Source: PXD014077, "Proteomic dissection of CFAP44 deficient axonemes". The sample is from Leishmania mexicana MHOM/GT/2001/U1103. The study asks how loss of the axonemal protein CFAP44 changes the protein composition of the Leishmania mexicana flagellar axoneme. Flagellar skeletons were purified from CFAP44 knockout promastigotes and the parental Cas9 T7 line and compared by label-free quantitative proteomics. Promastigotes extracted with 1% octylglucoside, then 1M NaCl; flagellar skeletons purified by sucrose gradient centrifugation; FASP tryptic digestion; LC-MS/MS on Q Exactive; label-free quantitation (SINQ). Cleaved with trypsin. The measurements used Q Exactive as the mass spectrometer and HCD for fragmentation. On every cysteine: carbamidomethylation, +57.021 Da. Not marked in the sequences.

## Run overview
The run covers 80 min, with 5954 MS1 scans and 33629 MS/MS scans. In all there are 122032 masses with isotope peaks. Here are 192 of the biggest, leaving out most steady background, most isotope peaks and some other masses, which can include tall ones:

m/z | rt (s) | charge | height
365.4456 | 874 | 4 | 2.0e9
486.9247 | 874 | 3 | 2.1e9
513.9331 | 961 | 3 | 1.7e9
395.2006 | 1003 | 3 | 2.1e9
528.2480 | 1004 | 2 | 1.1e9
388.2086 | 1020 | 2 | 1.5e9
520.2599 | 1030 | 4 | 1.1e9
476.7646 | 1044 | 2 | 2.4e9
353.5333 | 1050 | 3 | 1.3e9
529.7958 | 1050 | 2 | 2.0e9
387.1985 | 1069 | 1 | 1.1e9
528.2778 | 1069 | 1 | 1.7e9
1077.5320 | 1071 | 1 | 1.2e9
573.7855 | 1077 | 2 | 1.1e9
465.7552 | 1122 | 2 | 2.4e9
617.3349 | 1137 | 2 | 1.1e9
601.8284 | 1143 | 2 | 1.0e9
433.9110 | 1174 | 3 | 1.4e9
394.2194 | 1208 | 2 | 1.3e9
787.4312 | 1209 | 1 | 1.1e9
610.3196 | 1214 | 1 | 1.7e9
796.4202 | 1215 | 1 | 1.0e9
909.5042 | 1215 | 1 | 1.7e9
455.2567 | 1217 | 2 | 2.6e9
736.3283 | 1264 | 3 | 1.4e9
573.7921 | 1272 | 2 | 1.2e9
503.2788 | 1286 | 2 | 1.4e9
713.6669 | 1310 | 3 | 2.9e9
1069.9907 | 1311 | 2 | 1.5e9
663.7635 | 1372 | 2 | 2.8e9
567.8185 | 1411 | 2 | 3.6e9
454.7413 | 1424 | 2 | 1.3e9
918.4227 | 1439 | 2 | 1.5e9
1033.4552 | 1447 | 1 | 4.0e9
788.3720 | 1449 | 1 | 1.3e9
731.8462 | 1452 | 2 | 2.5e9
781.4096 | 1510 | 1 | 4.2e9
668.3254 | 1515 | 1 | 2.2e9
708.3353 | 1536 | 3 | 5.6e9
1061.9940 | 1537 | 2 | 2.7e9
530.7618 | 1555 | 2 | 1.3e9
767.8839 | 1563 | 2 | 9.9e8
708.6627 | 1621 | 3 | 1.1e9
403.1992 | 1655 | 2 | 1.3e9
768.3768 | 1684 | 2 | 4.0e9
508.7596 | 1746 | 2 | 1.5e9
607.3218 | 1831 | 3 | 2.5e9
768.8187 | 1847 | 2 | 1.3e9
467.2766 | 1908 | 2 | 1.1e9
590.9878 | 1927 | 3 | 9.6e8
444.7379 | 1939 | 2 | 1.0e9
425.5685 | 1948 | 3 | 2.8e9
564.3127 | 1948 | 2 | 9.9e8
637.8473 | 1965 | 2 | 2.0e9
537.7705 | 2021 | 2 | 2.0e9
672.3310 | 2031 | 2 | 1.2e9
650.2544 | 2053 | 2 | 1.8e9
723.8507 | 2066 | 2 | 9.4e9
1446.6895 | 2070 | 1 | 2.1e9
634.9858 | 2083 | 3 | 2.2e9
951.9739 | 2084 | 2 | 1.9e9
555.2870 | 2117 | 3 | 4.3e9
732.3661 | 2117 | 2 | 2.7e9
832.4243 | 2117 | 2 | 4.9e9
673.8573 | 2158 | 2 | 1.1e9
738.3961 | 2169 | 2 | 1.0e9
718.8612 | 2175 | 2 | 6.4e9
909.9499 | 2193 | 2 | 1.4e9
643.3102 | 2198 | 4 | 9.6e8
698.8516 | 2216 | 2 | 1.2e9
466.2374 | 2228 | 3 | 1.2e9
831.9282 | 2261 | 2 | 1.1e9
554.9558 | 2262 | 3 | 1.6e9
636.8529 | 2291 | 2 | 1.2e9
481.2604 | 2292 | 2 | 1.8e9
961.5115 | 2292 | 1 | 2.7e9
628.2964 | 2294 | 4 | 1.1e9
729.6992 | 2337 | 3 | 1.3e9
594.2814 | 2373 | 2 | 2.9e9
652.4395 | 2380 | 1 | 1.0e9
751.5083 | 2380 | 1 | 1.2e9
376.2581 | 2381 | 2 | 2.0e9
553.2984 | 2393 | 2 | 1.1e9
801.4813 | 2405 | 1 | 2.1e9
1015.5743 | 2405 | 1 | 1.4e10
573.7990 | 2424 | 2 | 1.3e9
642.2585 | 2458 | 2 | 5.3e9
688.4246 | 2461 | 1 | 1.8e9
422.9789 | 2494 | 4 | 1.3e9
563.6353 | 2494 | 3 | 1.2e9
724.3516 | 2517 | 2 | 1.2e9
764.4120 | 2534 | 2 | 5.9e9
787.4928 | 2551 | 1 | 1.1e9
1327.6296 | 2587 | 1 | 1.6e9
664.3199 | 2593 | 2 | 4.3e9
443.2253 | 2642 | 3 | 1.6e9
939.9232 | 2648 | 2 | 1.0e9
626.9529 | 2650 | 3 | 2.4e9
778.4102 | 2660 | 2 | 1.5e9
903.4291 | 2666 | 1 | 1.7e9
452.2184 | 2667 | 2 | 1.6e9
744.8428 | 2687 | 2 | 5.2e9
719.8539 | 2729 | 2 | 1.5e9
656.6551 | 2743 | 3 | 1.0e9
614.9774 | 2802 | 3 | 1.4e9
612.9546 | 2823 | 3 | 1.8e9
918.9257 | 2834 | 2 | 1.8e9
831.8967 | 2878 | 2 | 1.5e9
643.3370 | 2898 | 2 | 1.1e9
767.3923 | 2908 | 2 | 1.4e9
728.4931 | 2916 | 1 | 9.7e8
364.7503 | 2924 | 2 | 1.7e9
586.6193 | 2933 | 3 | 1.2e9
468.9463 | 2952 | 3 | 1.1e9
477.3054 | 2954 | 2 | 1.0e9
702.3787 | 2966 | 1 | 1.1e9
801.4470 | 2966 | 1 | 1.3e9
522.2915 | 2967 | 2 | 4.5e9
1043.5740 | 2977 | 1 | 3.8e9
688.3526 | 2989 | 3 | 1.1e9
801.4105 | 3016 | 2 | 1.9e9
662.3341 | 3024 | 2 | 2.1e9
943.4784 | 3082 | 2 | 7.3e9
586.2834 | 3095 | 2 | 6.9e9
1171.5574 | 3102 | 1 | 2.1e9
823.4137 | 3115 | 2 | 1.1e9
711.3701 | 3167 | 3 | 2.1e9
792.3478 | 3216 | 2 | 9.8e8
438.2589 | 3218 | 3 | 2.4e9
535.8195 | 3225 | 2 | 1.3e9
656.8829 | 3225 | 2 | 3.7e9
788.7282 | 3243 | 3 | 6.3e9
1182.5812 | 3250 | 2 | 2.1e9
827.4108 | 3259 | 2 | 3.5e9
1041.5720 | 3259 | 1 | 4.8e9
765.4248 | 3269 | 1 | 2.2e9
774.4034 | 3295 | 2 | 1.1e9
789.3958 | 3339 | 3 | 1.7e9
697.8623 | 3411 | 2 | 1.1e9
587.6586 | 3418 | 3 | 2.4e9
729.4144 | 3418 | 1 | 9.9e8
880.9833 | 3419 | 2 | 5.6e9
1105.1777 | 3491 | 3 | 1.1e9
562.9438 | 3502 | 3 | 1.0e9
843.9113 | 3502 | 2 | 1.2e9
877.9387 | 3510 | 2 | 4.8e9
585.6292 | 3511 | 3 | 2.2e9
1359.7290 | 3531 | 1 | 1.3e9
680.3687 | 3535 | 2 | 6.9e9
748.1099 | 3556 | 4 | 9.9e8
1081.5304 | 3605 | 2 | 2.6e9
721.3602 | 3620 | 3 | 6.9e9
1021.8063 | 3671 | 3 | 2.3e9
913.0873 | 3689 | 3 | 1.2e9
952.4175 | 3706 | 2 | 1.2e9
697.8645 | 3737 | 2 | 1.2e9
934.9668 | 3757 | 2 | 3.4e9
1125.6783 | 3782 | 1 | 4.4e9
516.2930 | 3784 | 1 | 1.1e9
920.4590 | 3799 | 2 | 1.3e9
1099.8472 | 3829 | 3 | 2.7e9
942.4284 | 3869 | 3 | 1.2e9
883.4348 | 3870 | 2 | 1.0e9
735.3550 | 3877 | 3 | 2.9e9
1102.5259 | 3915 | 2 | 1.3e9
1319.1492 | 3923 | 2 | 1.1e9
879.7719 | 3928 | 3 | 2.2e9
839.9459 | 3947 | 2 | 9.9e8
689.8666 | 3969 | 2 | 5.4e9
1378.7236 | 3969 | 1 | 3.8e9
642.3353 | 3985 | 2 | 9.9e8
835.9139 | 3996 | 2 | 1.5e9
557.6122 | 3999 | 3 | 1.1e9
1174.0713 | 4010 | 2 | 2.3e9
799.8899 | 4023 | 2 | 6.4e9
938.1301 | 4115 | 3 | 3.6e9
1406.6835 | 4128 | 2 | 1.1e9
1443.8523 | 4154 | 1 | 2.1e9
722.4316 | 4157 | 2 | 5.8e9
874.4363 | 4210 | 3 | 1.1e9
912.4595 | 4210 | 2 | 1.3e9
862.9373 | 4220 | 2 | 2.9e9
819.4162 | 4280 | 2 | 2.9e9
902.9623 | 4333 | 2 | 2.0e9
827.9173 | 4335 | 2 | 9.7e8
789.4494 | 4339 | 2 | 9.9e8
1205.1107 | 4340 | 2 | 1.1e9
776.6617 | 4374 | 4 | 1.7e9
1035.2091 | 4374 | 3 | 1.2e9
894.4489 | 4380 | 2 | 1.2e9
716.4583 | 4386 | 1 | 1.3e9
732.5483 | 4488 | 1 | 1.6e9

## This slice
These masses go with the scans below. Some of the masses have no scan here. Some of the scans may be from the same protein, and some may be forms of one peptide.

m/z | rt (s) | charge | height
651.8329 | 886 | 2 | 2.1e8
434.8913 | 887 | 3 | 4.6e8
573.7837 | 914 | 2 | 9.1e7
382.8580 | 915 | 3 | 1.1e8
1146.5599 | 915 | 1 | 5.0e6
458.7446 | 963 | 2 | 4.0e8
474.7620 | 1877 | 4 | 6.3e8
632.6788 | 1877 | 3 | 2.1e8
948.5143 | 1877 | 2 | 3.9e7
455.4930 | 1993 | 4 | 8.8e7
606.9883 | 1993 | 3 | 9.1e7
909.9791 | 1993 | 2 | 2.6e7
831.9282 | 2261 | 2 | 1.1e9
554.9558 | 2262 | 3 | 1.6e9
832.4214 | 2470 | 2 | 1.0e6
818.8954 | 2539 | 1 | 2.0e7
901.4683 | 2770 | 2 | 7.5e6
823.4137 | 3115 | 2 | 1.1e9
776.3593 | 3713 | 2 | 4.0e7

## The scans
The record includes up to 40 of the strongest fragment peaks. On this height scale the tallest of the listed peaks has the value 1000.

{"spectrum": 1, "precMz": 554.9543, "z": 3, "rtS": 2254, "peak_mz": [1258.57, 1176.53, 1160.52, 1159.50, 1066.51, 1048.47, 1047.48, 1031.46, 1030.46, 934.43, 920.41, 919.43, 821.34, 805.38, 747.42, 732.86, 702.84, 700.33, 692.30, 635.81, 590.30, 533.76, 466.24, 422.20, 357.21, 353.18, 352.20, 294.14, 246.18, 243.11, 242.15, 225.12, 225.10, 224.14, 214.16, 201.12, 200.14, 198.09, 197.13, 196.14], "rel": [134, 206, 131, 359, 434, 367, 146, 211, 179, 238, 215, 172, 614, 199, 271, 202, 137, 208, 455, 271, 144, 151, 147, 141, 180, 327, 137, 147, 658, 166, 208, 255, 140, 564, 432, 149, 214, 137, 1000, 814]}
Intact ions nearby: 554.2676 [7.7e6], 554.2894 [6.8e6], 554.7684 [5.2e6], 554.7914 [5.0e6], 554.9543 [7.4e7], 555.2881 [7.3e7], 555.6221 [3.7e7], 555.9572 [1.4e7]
Matched peaks:
246.18 y2 +VK
1066.51 y9
533.76 y9++
590.30 y10++ +L
242.15 b2 +QL
357.21 y3-H2O
702.84 y12-NH3++
224.14 b2-H2O
225.12 b2-NH3
352.20 b3-H2O
353.18 b3-NH3
466.24 b4-H2O
635.81 b11-H2O++
700.33 b12-H2O++
214.16 a2
Rank 1: QLQNLGTDRFDEVK, probable

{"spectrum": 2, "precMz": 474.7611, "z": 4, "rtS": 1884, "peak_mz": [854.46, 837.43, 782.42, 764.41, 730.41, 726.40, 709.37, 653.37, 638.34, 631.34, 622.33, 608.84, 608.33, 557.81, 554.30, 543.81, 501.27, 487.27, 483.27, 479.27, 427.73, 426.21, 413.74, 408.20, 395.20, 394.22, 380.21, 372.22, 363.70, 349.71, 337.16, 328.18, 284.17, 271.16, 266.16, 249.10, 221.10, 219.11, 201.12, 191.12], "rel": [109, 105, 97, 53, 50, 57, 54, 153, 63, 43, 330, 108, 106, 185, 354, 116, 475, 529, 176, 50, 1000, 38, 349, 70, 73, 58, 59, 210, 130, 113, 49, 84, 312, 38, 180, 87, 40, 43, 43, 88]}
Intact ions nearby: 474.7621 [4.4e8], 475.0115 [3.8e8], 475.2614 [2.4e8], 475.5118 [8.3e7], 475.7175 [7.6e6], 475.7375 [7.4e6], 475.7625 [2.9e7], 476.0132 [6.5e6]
Matched peaks:
284.17 y2 +HK
483.27 y4 +AQ
554.30 y5 +A
653.37 y6 +V
782.42 y7 +E
271.16 b4++
328.18 b5++ +N
726.40 b6 +A
363.70 b6++
854.46 b7 +Q
427.73 b7++
501.27 b8++ +F
557.81 b9++ +L
622.33 b10++ +E
266.16 y2-H2O
394.22 y3-H2O
395.20 y3-NH3
764.41 y7-H2O
638.34 b5-NH3
709.37 b6-NH3
837.43 b7-NH3
337.16 int. AQH
408.20 int. AAQH
Rank 1: RRVENAQFLEVAAQHK, secure

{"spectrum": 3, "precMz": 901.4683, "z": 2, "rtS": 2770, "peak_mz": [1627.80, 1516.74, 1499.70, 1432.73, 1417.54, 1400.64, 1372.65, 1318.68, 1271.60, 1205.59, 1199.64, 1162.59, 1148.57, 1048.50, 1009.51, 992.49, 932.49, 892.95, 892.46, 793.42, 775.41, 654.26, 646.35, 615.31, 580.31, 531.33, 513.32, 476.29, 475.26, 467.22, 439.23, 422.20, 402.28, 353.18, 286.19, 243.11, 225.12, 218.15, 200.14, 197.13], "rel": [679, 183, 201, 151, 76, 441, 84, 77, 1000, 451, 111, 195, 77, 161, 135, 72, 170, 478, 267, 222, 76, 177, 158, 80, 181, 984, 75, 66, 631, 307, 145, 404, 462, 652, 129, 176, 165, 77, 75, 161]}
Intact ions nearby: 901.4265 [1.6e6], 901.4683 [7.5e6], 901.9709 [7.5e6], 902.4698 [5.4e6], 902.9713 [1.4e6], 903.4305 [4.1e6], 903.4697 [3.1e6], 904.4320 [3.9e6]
Matched peaks:
402.28 y3 +VKR
531.33 y4 +E
646.35 y5 +D
793.42 y6 +F
475.26 y7++ +R
225.12 b2 +(pyro)-QL
353.18 b3 +Q
467.22 b4 +N
580.31 b5 +L
1009.51 b9
1271.60 b11 +FD
1400.64 b12 +E
1499.70 b13 +V
1627.80 b14 +K
286.19 y2-NH3
513.32 y4-H2O
775.41 y6-H2O
932.49 y7-NH3
1148.57 y9-NH3
1205.59 y10-NH3
1318.68 y11-NH3
1432.73 y12-NH3
992.49 b9-NH3
197.13 a2
439.23 a4
1372.65 a12
892.46 precursor-H2O++
892.95 precursor-NH3++
243.11 int. QN
Rank 1: (pyro)-QLQNLGTDRFDEVKR, secure

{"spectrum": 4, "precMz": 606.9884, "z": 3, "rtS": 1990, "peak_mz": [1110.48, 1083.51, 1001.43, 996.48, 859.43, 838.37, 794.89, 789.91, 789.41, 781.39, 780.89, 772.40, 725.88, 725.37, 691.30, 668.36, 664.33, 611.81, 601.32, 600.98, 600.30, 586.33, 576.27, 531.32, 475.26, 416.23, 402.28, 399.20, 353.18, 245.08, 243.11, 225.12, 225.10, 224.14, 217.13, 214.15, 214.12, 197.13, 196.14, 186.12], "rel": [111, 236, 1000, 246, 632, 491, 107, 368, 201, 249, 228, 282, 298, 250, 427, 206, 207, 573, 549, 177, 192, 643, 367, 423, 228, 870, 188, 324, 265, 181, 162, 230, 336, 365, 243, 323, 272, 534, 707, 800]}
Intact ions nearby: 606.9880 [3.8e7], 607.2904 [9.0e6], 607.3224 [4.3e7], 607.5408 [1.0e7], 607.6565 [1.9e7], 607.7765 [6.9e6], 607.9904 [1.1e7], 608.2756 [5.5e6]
Against scan 3, the neutral mass is about 17.02 Da heavier. The peaks in common include that scan's y3, y4 and y7++.
Matched peaks:
402.28 y3 +VKR
531.32 y4 +E
475.26 y7++ +RFD
611.81 y10++ +GTD
668.36 y11++ +L
725.37 y12++ +N
789.41 y13++ +Q
780.89 y13-NH3++
224.14 b2-H2O
225.12 b2-NH3
353.18 b3-NH3
214.15 a2
600.98 precursor-H2O+++
601.32 precursor-NH3+++
725.88 y12++ isotope
781.39 y13-NH3++ isotope
789.91 y13++ isotope
Rank 1: QLQNLGTDRFDEVKR, secure

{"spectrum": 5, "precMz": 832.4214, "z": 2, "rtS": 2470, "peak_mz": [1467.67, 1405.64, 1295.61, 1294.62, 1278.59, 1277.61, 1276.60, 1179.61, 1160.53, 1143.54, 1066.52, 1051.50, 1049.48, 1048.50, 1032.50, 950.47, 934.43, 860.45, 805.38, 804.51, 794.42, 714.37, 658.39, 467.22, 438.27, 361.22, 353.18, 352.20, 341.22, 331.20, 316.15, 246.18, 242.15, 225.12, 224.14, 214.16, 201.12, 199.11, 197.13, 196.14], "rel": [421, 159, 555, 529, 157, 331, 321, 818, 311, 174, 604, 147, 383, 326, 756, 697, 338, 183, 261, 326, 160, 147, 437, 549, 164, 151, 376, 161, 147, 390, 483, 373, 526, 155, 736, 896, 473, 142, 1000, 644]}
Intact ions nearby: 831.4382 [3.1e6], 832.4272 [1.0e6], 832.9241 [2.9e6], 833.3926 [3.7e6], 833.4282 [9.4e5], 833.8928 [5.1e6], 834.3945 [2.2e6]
Relative to scan 1, the neutral mass is about 0.99 Da heavier. The peaks in common include scan 1's b2, y2 and y9.
Matched peaks:
246.18 y2 +VK
1066.52 y9
1179.61 y10 +L
1294.62 y11 +N(deam)
242.15 b2 +QL
1048.50 y9-H2O
1049.48 y9-NH3
1277.61 y11-NH3
224.14 b2-H2O
225.12 b2-NH3
352.20 b3-H2O
353.18 b3-NH3
467.22 b4-H2O
214.16 a2
Rank 1: QLQN(deam)LGTDRFDEVK, probable

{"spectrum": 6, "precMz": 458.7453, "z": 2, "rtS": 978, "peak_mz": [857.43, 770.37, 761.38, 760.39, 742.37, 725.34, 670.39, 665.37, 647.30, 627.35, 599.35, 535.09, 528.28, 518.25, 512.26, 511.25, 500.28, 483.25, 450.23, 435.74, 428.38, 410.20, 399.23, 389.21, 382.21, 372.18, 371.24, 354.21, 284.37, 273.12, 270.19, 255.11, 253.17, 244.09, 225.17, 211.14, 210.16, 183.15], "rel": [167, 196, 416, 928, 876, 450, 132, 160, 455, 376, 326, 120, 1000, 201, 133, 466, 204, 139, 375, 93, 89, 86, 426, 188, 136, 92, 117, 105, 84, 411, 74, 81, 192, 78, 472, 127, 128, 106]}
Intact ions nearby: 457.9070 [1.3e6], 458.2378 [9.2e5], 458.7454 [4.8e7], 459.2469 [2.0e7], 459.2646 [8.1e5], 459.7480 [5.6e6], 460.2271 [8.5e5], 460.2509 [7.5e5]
Matched peaks:
389.21 y3 +VDR
518.25 y4 +E
647.30 y5 +E
760.39 y6 +I
270.19 b2 +RI
399.23 b3 +E
528.28 b4 +E
627.35 b5 +V
742.37 b6 +D
273.12 y2-NH3
253.17 b2-NH3
382.21 b3-NH3
511.25 b4-NH3
725.34 b6-NH3
371.24 a3
500.28 a4
599.35 a5
450.23 precursor-NH3++
Rank 1: RIEEVDR, uncertain; RLEEVDR, uncertain

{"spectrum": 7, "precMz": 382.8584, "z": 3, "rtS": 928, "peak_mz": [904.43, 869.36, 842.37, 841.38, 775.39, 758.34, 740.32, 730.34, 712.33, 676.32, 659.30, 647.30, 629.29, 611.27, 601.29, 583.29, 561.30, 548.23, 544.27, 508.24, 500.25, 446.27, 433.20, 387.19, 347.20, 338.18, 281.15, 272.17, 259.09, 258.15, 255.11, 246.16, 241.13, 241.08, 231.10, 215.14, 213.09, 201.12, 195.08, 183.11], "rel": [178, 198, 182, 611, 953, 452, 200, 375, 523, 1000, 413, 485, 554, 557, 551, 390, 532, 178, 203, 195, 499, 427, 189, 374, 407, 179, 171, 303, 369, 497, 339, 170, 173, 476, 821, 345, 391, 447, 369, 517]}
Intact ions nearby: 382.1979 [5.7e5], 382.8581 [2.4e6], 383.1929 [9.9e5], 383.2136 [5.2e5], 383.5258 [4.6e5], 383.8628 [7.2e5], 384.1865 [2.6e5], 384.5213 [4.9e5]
Matched peaks:
561.30 y4
281.15 y4++
676.32 y5 +D
775.39 y6 +V
904.43 y7 +E
258.15 y2-H2O
544.27 y4-NH3
508.24 y8-H2O++
215.14 a2
500.25 int. EVDR
Rank 1: IEEVDREEK, secure

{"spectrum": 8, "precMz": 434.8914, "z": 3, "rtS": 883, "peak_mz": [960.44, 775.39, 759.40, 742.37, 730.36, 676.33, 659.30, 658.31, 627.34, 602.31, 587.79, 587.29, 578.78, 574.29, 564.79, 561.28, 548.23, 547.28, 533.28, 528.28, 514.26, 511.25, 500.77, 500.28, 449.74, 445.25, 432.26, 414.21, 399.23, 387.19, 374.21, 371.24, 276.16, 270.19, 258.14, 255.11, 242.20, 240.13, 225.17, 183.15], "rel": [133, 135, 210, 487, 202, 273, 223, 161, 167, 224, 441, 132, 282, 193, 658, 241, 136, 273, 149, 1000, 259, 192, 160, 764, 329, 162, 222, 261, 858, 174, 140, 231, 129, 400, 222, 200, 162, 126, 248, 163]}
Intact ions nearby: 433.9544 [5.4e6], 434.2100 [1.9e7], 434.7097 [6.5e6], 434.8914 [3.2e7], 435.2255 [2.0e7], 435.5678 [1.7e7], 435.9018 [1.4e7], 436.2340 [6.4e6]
Matched peaks:
276.16 y2 +EK
676.33 y5 +DRE
775.39 y6 +V
270.19 b2 +RI
399.23 b3 +E
528.28 b4 +E
627.34 b5 +V
742.37 b6 +D
449.74 b7++ +R
514.26 b8++ +E
578.78 b9++ +E
258.14 y2-H2O
658.31 y5-H2O
659.30 y5-NH3
511.25 b4-NH3
242.20 a2
371.24 a3
Rank 1: RIEEVDREEK, secure

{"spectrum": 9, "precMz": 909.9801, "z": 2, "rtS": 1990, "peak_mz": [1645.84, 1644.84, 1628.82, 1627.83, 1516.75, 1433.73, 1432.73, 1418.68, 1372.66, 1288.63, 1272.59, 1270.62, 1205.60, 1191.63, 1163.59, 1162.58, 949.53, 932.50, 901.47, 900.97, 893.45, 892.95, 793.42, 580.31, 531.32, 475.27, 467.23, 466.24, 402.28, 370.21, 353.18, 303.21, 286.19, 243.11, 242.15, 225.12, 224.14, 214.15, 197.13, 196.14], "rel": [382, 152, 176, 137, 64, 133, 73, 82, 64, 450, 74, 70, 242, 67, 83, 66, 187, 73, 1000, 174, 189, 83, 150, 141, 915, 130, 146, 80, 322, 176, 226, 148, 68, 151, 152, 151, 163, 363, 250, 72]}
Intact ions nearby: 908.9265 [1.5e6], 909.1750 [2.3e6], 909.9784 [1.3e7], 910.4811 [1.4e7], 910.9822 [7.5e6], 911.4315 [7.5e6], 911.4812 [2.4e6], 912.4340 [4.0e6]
Same neutral mass as scan 4, at another charge and at about the same time. Shared peaks include that scan's y3, y4 and y7++.
Matched peaks:
303.21 y2 +KR
402.28 y3 +V
531.32 y4 +E
793.42 y6 +FD
949.53 y7 +R
475.27 y7++
242.15 b2 +QL
370.21 b3 +Q
1288.63 b11
1516.75 b13 +EV
1644.84 b14 +K
286.19 y2-NH3
932.50 y7-NH3
1205.60 y10-NH3
1432.73 y12-NH3
224.14 b2-H2O
225.12 b2-NH3
353.18 b3-NH3
466.24 b4-H2O
467.23 b4-NH3
580.31 b5-NH3
1270.62 b11-H2O
1627.83 b14-NH3
214.15 a2
900.97 precursor-H2O++
901.47 precursor-NH3++
243.11 int. QN
1628.82 b14-NH3 isotope
Rank 1: QLQNLGTDRFDEVKR, secure

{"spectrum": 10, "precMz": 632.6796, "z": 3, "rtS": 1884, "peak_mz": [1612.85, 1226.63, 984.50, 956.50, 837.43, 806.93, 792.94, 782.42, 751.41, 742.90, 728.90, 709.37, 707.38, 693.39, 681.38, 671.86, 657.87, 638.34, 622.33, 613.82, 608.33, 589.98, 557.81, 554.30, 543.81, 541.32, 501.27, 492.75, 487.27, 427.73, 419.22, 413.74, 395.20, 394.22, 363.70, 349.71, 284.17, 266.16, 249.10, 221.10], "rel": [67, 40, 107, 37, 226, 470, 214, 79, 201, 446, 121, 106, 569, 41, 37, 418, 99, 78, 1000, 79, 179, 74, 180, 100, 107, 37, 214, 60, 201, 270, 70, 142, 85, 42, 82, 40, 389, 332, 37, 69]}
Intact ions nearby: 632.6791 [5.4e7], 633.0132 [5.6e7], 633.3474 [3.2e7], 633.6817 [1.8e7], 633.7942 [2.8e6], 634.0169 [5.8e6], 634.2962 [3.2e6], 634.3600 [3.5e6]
Same neutral mass as scan 2, at another charge and at about the same time. Recurring here: that scan's b6++, b7++, b8++, b9++, b10++, y2, y5 and y7.
Matched peaks:
284.17 y2 +HK
554.30 y5 +AAQ
782.42 y7 +EV
541.32 b4
363.70 b6++ +NA
427.73 b7++ +Q
501.27 b8++ +F
557.81 b9++ +L
622.33 b10++ +E
671.86 b11++ +V
707.38 b12++ +A
742.90 b13++ +A
1612.85 b14 +Q
806.93 b14++
266.16 y2-H2O
394.22 y3-H2O
395.20 y3-NH3
638.34 b5-NH3
709.37 b6-NH3
837.43 b7-NH3
419.22 b7-NH3++
984.50 b8-NH3
492.75 b8-NH3++
1226.63 b10-NH3
613.82 b10-NH3++
Rank 1: RRVENAQFLEVAAQHK, secure

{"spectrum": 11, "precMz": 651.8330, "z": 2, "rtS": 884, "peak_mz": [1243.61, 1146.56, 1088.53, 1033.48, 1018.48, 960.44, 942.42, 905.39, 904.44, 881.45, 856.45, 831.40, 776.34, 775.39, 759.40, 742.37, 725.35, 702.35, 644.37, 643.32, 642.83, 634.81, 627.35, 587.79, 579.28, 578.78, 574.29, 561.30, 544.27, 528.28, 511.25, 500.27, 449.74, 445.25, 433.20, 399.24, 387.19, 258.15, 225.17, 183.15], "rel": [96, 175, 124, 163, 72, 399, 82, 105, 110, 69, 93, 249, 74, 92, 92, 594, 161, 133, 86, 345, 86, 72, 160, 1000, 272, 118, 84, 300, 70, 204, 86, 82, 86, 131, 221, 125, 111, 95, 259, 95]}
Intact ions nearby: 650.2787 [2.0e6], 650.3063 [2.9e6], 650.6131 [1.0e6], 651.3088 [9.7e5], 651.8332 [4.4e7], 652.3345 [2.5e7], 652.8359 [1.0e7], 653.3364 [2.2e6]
Same neutral mass as scan 8, in a different charge state and at about the same time. Shared peaks include scan 8's b3, b4, b5, b6, b7++, b9++ and y6.
Matched peaks:
561.30 y4
775.39 y6 +VD
904.44 y7 +E
1033.48 y8 +E
1146.56 y9 +I
399.24 b3 +RIE
528.28 b4 +E
627.35 b5 +V
742.37 b6 +D
449.74 b7++ +R
578.78 b9++ +EE
258.15 y2-H2O
387.19 y3-H2O
544.27 y4-NH3
511.25 b4-NH3
725.35 b6-NH3
881.45 b7-NH3
642.83 precursor-H2O++
643.32 precursor-NH3++
Rank 1: RIEEVDREEK, probable

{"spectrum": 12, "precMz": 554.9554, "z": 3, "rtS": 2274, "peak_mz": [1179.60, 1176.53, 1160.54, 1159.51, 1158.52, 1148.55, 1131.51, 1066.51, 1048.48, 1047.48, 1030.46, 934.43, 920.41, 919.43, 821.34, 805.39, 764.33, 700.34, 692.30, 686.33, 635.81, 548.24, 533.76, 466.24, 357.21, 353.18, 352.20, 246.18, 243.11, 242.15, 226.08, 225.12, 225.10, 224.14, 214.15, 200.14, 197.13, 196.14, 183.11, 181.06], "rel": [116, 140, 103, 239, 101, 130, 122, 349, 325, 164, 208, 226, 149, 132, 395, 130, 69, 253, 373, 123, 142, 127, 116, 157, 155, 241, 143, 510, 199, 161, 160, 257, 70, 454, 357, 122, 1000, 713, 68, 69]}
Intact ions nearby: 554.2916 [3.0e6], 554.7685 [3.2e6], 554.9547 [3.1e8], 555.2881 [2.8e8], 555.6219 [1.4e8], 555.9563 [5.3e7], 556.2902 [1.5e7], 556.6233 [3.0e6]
The same precursor as scan 1 and at about the same time. The peaks in common include scan 1's b2, y2, y9 and y9++.
Matched peaks:
246.18 y2 +VK
1066.51 y9
533.76 y9++
1179.60 y10 +L
242.15 b2 +QL
357.21 y3-H2O
224.14 b2-H2O
225.12 b2-NH3
352.20 b3-H2O
353.18 b3-NH3
466.24 b4-H2O
635.81 b11-H2O++
700.34 b12-H2O++
214.15 a2
548.24 int. RFDE
Rank 1: QLQNLGTDRFDEVK, probable

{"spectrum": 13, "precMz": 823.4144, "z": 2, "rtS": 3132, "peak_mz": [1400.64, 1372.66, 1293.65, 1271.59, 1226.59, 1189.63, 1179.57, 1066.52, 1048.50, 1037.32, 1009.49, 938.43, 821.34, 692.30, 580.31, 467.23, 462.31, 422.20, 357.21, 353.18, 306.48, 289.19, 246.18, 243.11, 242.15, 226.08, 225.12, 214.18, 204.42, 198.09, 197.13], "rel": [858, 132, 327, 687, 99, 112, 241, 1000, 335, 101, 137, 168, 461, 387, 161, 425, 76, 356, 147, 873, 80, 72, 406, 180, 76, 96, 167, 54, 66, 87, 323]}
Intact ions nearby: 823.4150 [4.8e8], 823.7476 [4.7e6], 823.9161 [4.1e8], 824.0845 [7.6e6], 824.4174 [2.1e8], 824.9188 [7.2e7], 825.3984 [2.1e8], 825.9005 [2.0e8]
Against scan 1, the neutral mass is about 17.03 Da lighter. Recurring here: that scan's y2 and y9. Shifted by that mass: scan 1's b2 to 225.12.
Matched peaks:
246.18 y2 +VK
1066.52 y9
1293.65 y11 +NL
225.12 b2 +(pyro)-QL
353.18 b3 +Q
467.23 b4 +N
580.31 b5 +L
1009.49 b9
1271.59 b11 +FD
1400.64 b12 +E
357.21 y3-H2O
1048.50 y9-H2O
197.13 a2
242.15 int. LQ
243.11 int. QN
Rank 1: (pyro)-QLQNLGTDRFDEVK, secure

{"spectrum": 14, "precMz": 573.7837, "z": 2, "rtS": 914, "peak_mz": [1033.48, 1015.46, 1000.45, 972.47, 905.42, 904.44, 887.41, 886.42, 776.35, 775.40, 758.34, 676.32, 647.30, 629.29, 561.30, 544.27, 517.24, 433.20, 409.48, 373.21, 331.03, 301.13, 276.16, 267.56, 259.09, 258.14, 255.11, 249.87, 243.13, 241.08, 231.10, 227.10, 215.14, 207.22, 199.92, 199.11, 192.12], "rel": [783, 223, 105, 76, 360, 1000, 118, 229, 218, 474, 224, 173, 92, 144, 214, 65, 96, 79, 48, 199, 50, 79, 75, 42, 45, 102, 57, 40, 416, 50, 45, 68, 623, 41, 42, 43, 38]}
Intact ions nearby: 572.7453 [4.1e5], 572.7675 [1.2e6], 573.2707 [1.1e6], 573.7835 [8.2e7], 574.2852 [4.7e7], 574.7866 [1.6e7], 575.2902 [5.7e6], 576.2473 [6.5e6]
Same neutral mass as scan 7, at another charge and at about the same time. Recurring here: that scan's y4, y5, y6 and y7.
Matched peaks:
276.16 y2 +EK
561.30 y4 +RE
676.32 y5 +D
775.40 y6 +V
904.44 y7 +E
1033.48 y8 +E
517.24 y8++
243.13 b2 +IE
1000.45 b8
258.14 y2-H2O
544.27 y4-NH3
886.42 y7-H2O
887.41 y7-NH3
1015.46 y8-H2O
215.14 a2
972.47 a8
231.10 int. EE-CO
241.08 int. EE-H2O
259.09 int. EE
Rank 1: IEEVDREEK, secure

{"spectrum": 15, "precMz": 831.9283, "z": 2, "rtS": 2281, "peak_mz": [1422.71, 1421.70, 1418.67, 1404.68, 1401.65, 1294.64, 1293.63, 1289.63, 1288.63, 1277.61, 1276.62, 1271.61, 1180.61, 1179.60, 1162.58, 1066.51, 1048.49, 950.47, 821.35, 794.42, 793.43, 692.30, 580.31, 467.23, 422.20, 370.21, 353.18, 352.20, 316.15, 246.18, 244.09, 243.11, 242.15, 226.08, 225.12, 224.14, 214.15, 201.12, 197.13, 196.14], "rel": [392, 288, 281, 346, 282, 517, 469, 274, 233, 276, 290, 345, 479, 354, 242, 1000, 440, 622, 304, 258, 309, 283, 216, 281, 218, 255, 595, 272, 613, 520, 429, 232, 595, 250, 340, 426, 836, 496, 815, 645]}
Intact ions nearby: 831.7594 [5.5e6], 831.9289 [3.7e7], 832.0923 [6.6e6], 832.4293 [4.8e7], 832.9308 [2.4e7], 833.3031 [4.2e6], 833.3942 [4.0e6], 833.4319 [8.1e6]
The same neutral mass as scan 1, at another charge and at about the same time. Recurring here: that scan's b2, y2 and y9.
Matched peaks:
246.18 y2 +VK
793.43 y6
1066.51 y9 +GTD
1179.60 y10 +L
1293.63 y11 +N
1421.70 y12 +Q
242.15 b2 +QL
370.21 b3 +Q
1288.63 b11
1048.49 y9-H2O
1162.58 y10-NH3
1276.62 y11-NH3
1404.68 y12-NH3
224.14 b2-H2O
225.12 b2-NH3
352.20 b3-H2O
353.18 b3-NH3
467.23 b4-NH3
580.31 b5-NH3
1271.61 b11-NH3
214.15 a2
243.11 int. QN
1180.61 y10 isotope
1289.63 b11 isotope
1294.64 y11 isotope
1422.71 y12 isotope
Rank 1: QLQNLGTDRFDEVK, secure

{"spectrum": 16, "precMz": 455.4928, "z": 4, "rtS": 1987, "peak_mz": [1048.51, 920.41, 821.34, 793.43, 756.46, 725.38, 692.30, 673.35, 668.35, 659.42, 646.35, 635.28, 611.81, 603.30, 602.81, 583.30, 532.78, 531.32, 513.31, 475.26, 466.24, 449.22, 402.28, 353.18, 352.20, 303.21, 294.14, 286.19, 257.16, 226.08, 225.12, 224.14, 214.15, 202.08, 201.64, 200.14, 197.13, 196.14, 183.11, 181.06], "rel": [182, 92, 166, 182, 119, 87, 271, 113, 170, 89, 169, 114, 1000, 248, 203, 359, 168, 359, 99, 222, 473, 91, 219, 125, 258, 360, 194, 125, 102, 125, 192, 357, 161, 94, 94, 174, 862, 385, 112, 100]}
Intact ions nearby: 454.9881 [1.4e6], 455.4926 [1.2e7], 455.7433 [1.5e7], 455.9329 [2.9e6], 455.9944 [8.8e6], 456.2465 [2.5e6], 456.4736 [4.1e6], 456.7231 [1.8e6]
The same neutral mass as scan 4, in a different charge state and at about the same time. Recurring here: scan 4's y3, y4, y7++, y10++, y11++ and y12++.
Matched peaks:
303.21 y2 +KR
402.28 y3 +V
201.64 y3++
531.32 y4 +E
646.35 y5 +D
475.26 y7++ +RF
532.78 y8++ +D
583.30 y9++ +T
611.81 y10++ +G
668.35 y11++ +L
725.38 y12++ +N
286.19 y2-NH3
513.31 y4-H2O
257.16 y4-H2O++
602.81 y10-H2O++
603.30 y10-NH3++
224.14 b2-H2O
225.12 b2-NH3
352.20 b3-H2O
353.18 b3-NH3
466.24 b4-H2O
214.15 a2
Rank 1: QLQNLGTDRFDEVKR, secure

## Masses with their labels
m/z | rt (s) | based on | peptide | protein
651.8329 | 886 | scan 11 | RIEEVDREEK | Paraflagellar rod protein 1D (E9ALP7)
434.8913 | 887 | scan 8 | RIEEVDREEK | Paraflagellar rod protein 1D (E9ALP7)
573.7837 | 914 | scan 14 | IEEVDREEK | Paraflagellar rod protein 1D (E9ALP7)
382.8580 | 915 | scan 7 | IEEVDREEK | Paraflagellar rod protein 1D (E9ALP7)
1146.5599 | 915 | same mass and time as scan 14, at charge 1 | IEEVDREEK | Paraflagellar rod protein 1D (E9ALP7)
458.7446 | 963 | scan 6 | RIEEVDR (I or L uncertain) | Paraflagellar rod protein 1D (E9ALP7)
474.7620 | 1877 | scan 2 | RRVENAQFLEVAAQHK | Paraflagellar rod protein 1D (E9ALP7)
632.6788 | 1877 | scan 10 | RRVENAQFLEVAAQHK | Paraflagellar rod protein 1D (E9ALP7)
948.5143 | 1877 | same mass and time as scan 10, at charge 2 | RRVENAQFLEVAAQHK | Paraflagellar rod protein 1D (E9ALP7)
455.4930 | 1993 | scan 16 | QLQNLGTDRFDEVKR | Paraflagellar rod protein 1D (E9ALP7)
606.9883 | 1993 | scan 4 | QLQNLGTDRFDEVKR | Paraflagellar rod protein 1D (E9ALP7)
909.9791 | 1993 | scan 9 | QLQNLGTDRFDEVKR | Paraflagellar rod protein 1D (E9ALP7)
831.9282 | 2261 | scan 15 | QLQNLGTDRFDEVK | Paraflagellar rod protein 1D (E9ALP7)
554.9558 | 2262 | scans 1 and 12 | QLQNLGTDRFDEVK | Paraflagellar rod protein 1D (E9ALP7)
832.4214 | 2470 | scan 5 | QLQN(deam)LGTDRFDEVK | Paraflagellar rod protein 1D (E9ALP7)
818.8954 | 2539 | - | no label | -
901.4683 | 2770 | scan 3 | (pyro)-QLQNLGTDRFDEVKR | Paraflagellar rod protein 1D (E9ALP7)
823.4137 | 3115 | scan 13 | (pyro)-QLQNLGTDRFDEVK | Paraflagellar rod protein 1D (E9ALP7)
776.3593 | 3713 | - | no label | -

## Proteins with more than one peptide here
- Scans 1, 2, 3, 4, 5, 6, 7, 8, 9, 10, 11, 12, 13, 14, 15 and 16: 6 peptides of Paraflagellar rod protein 1D (LMXM_08_29_1760, E9ALP7). These scans cover residues 332-372 of its 595 residues.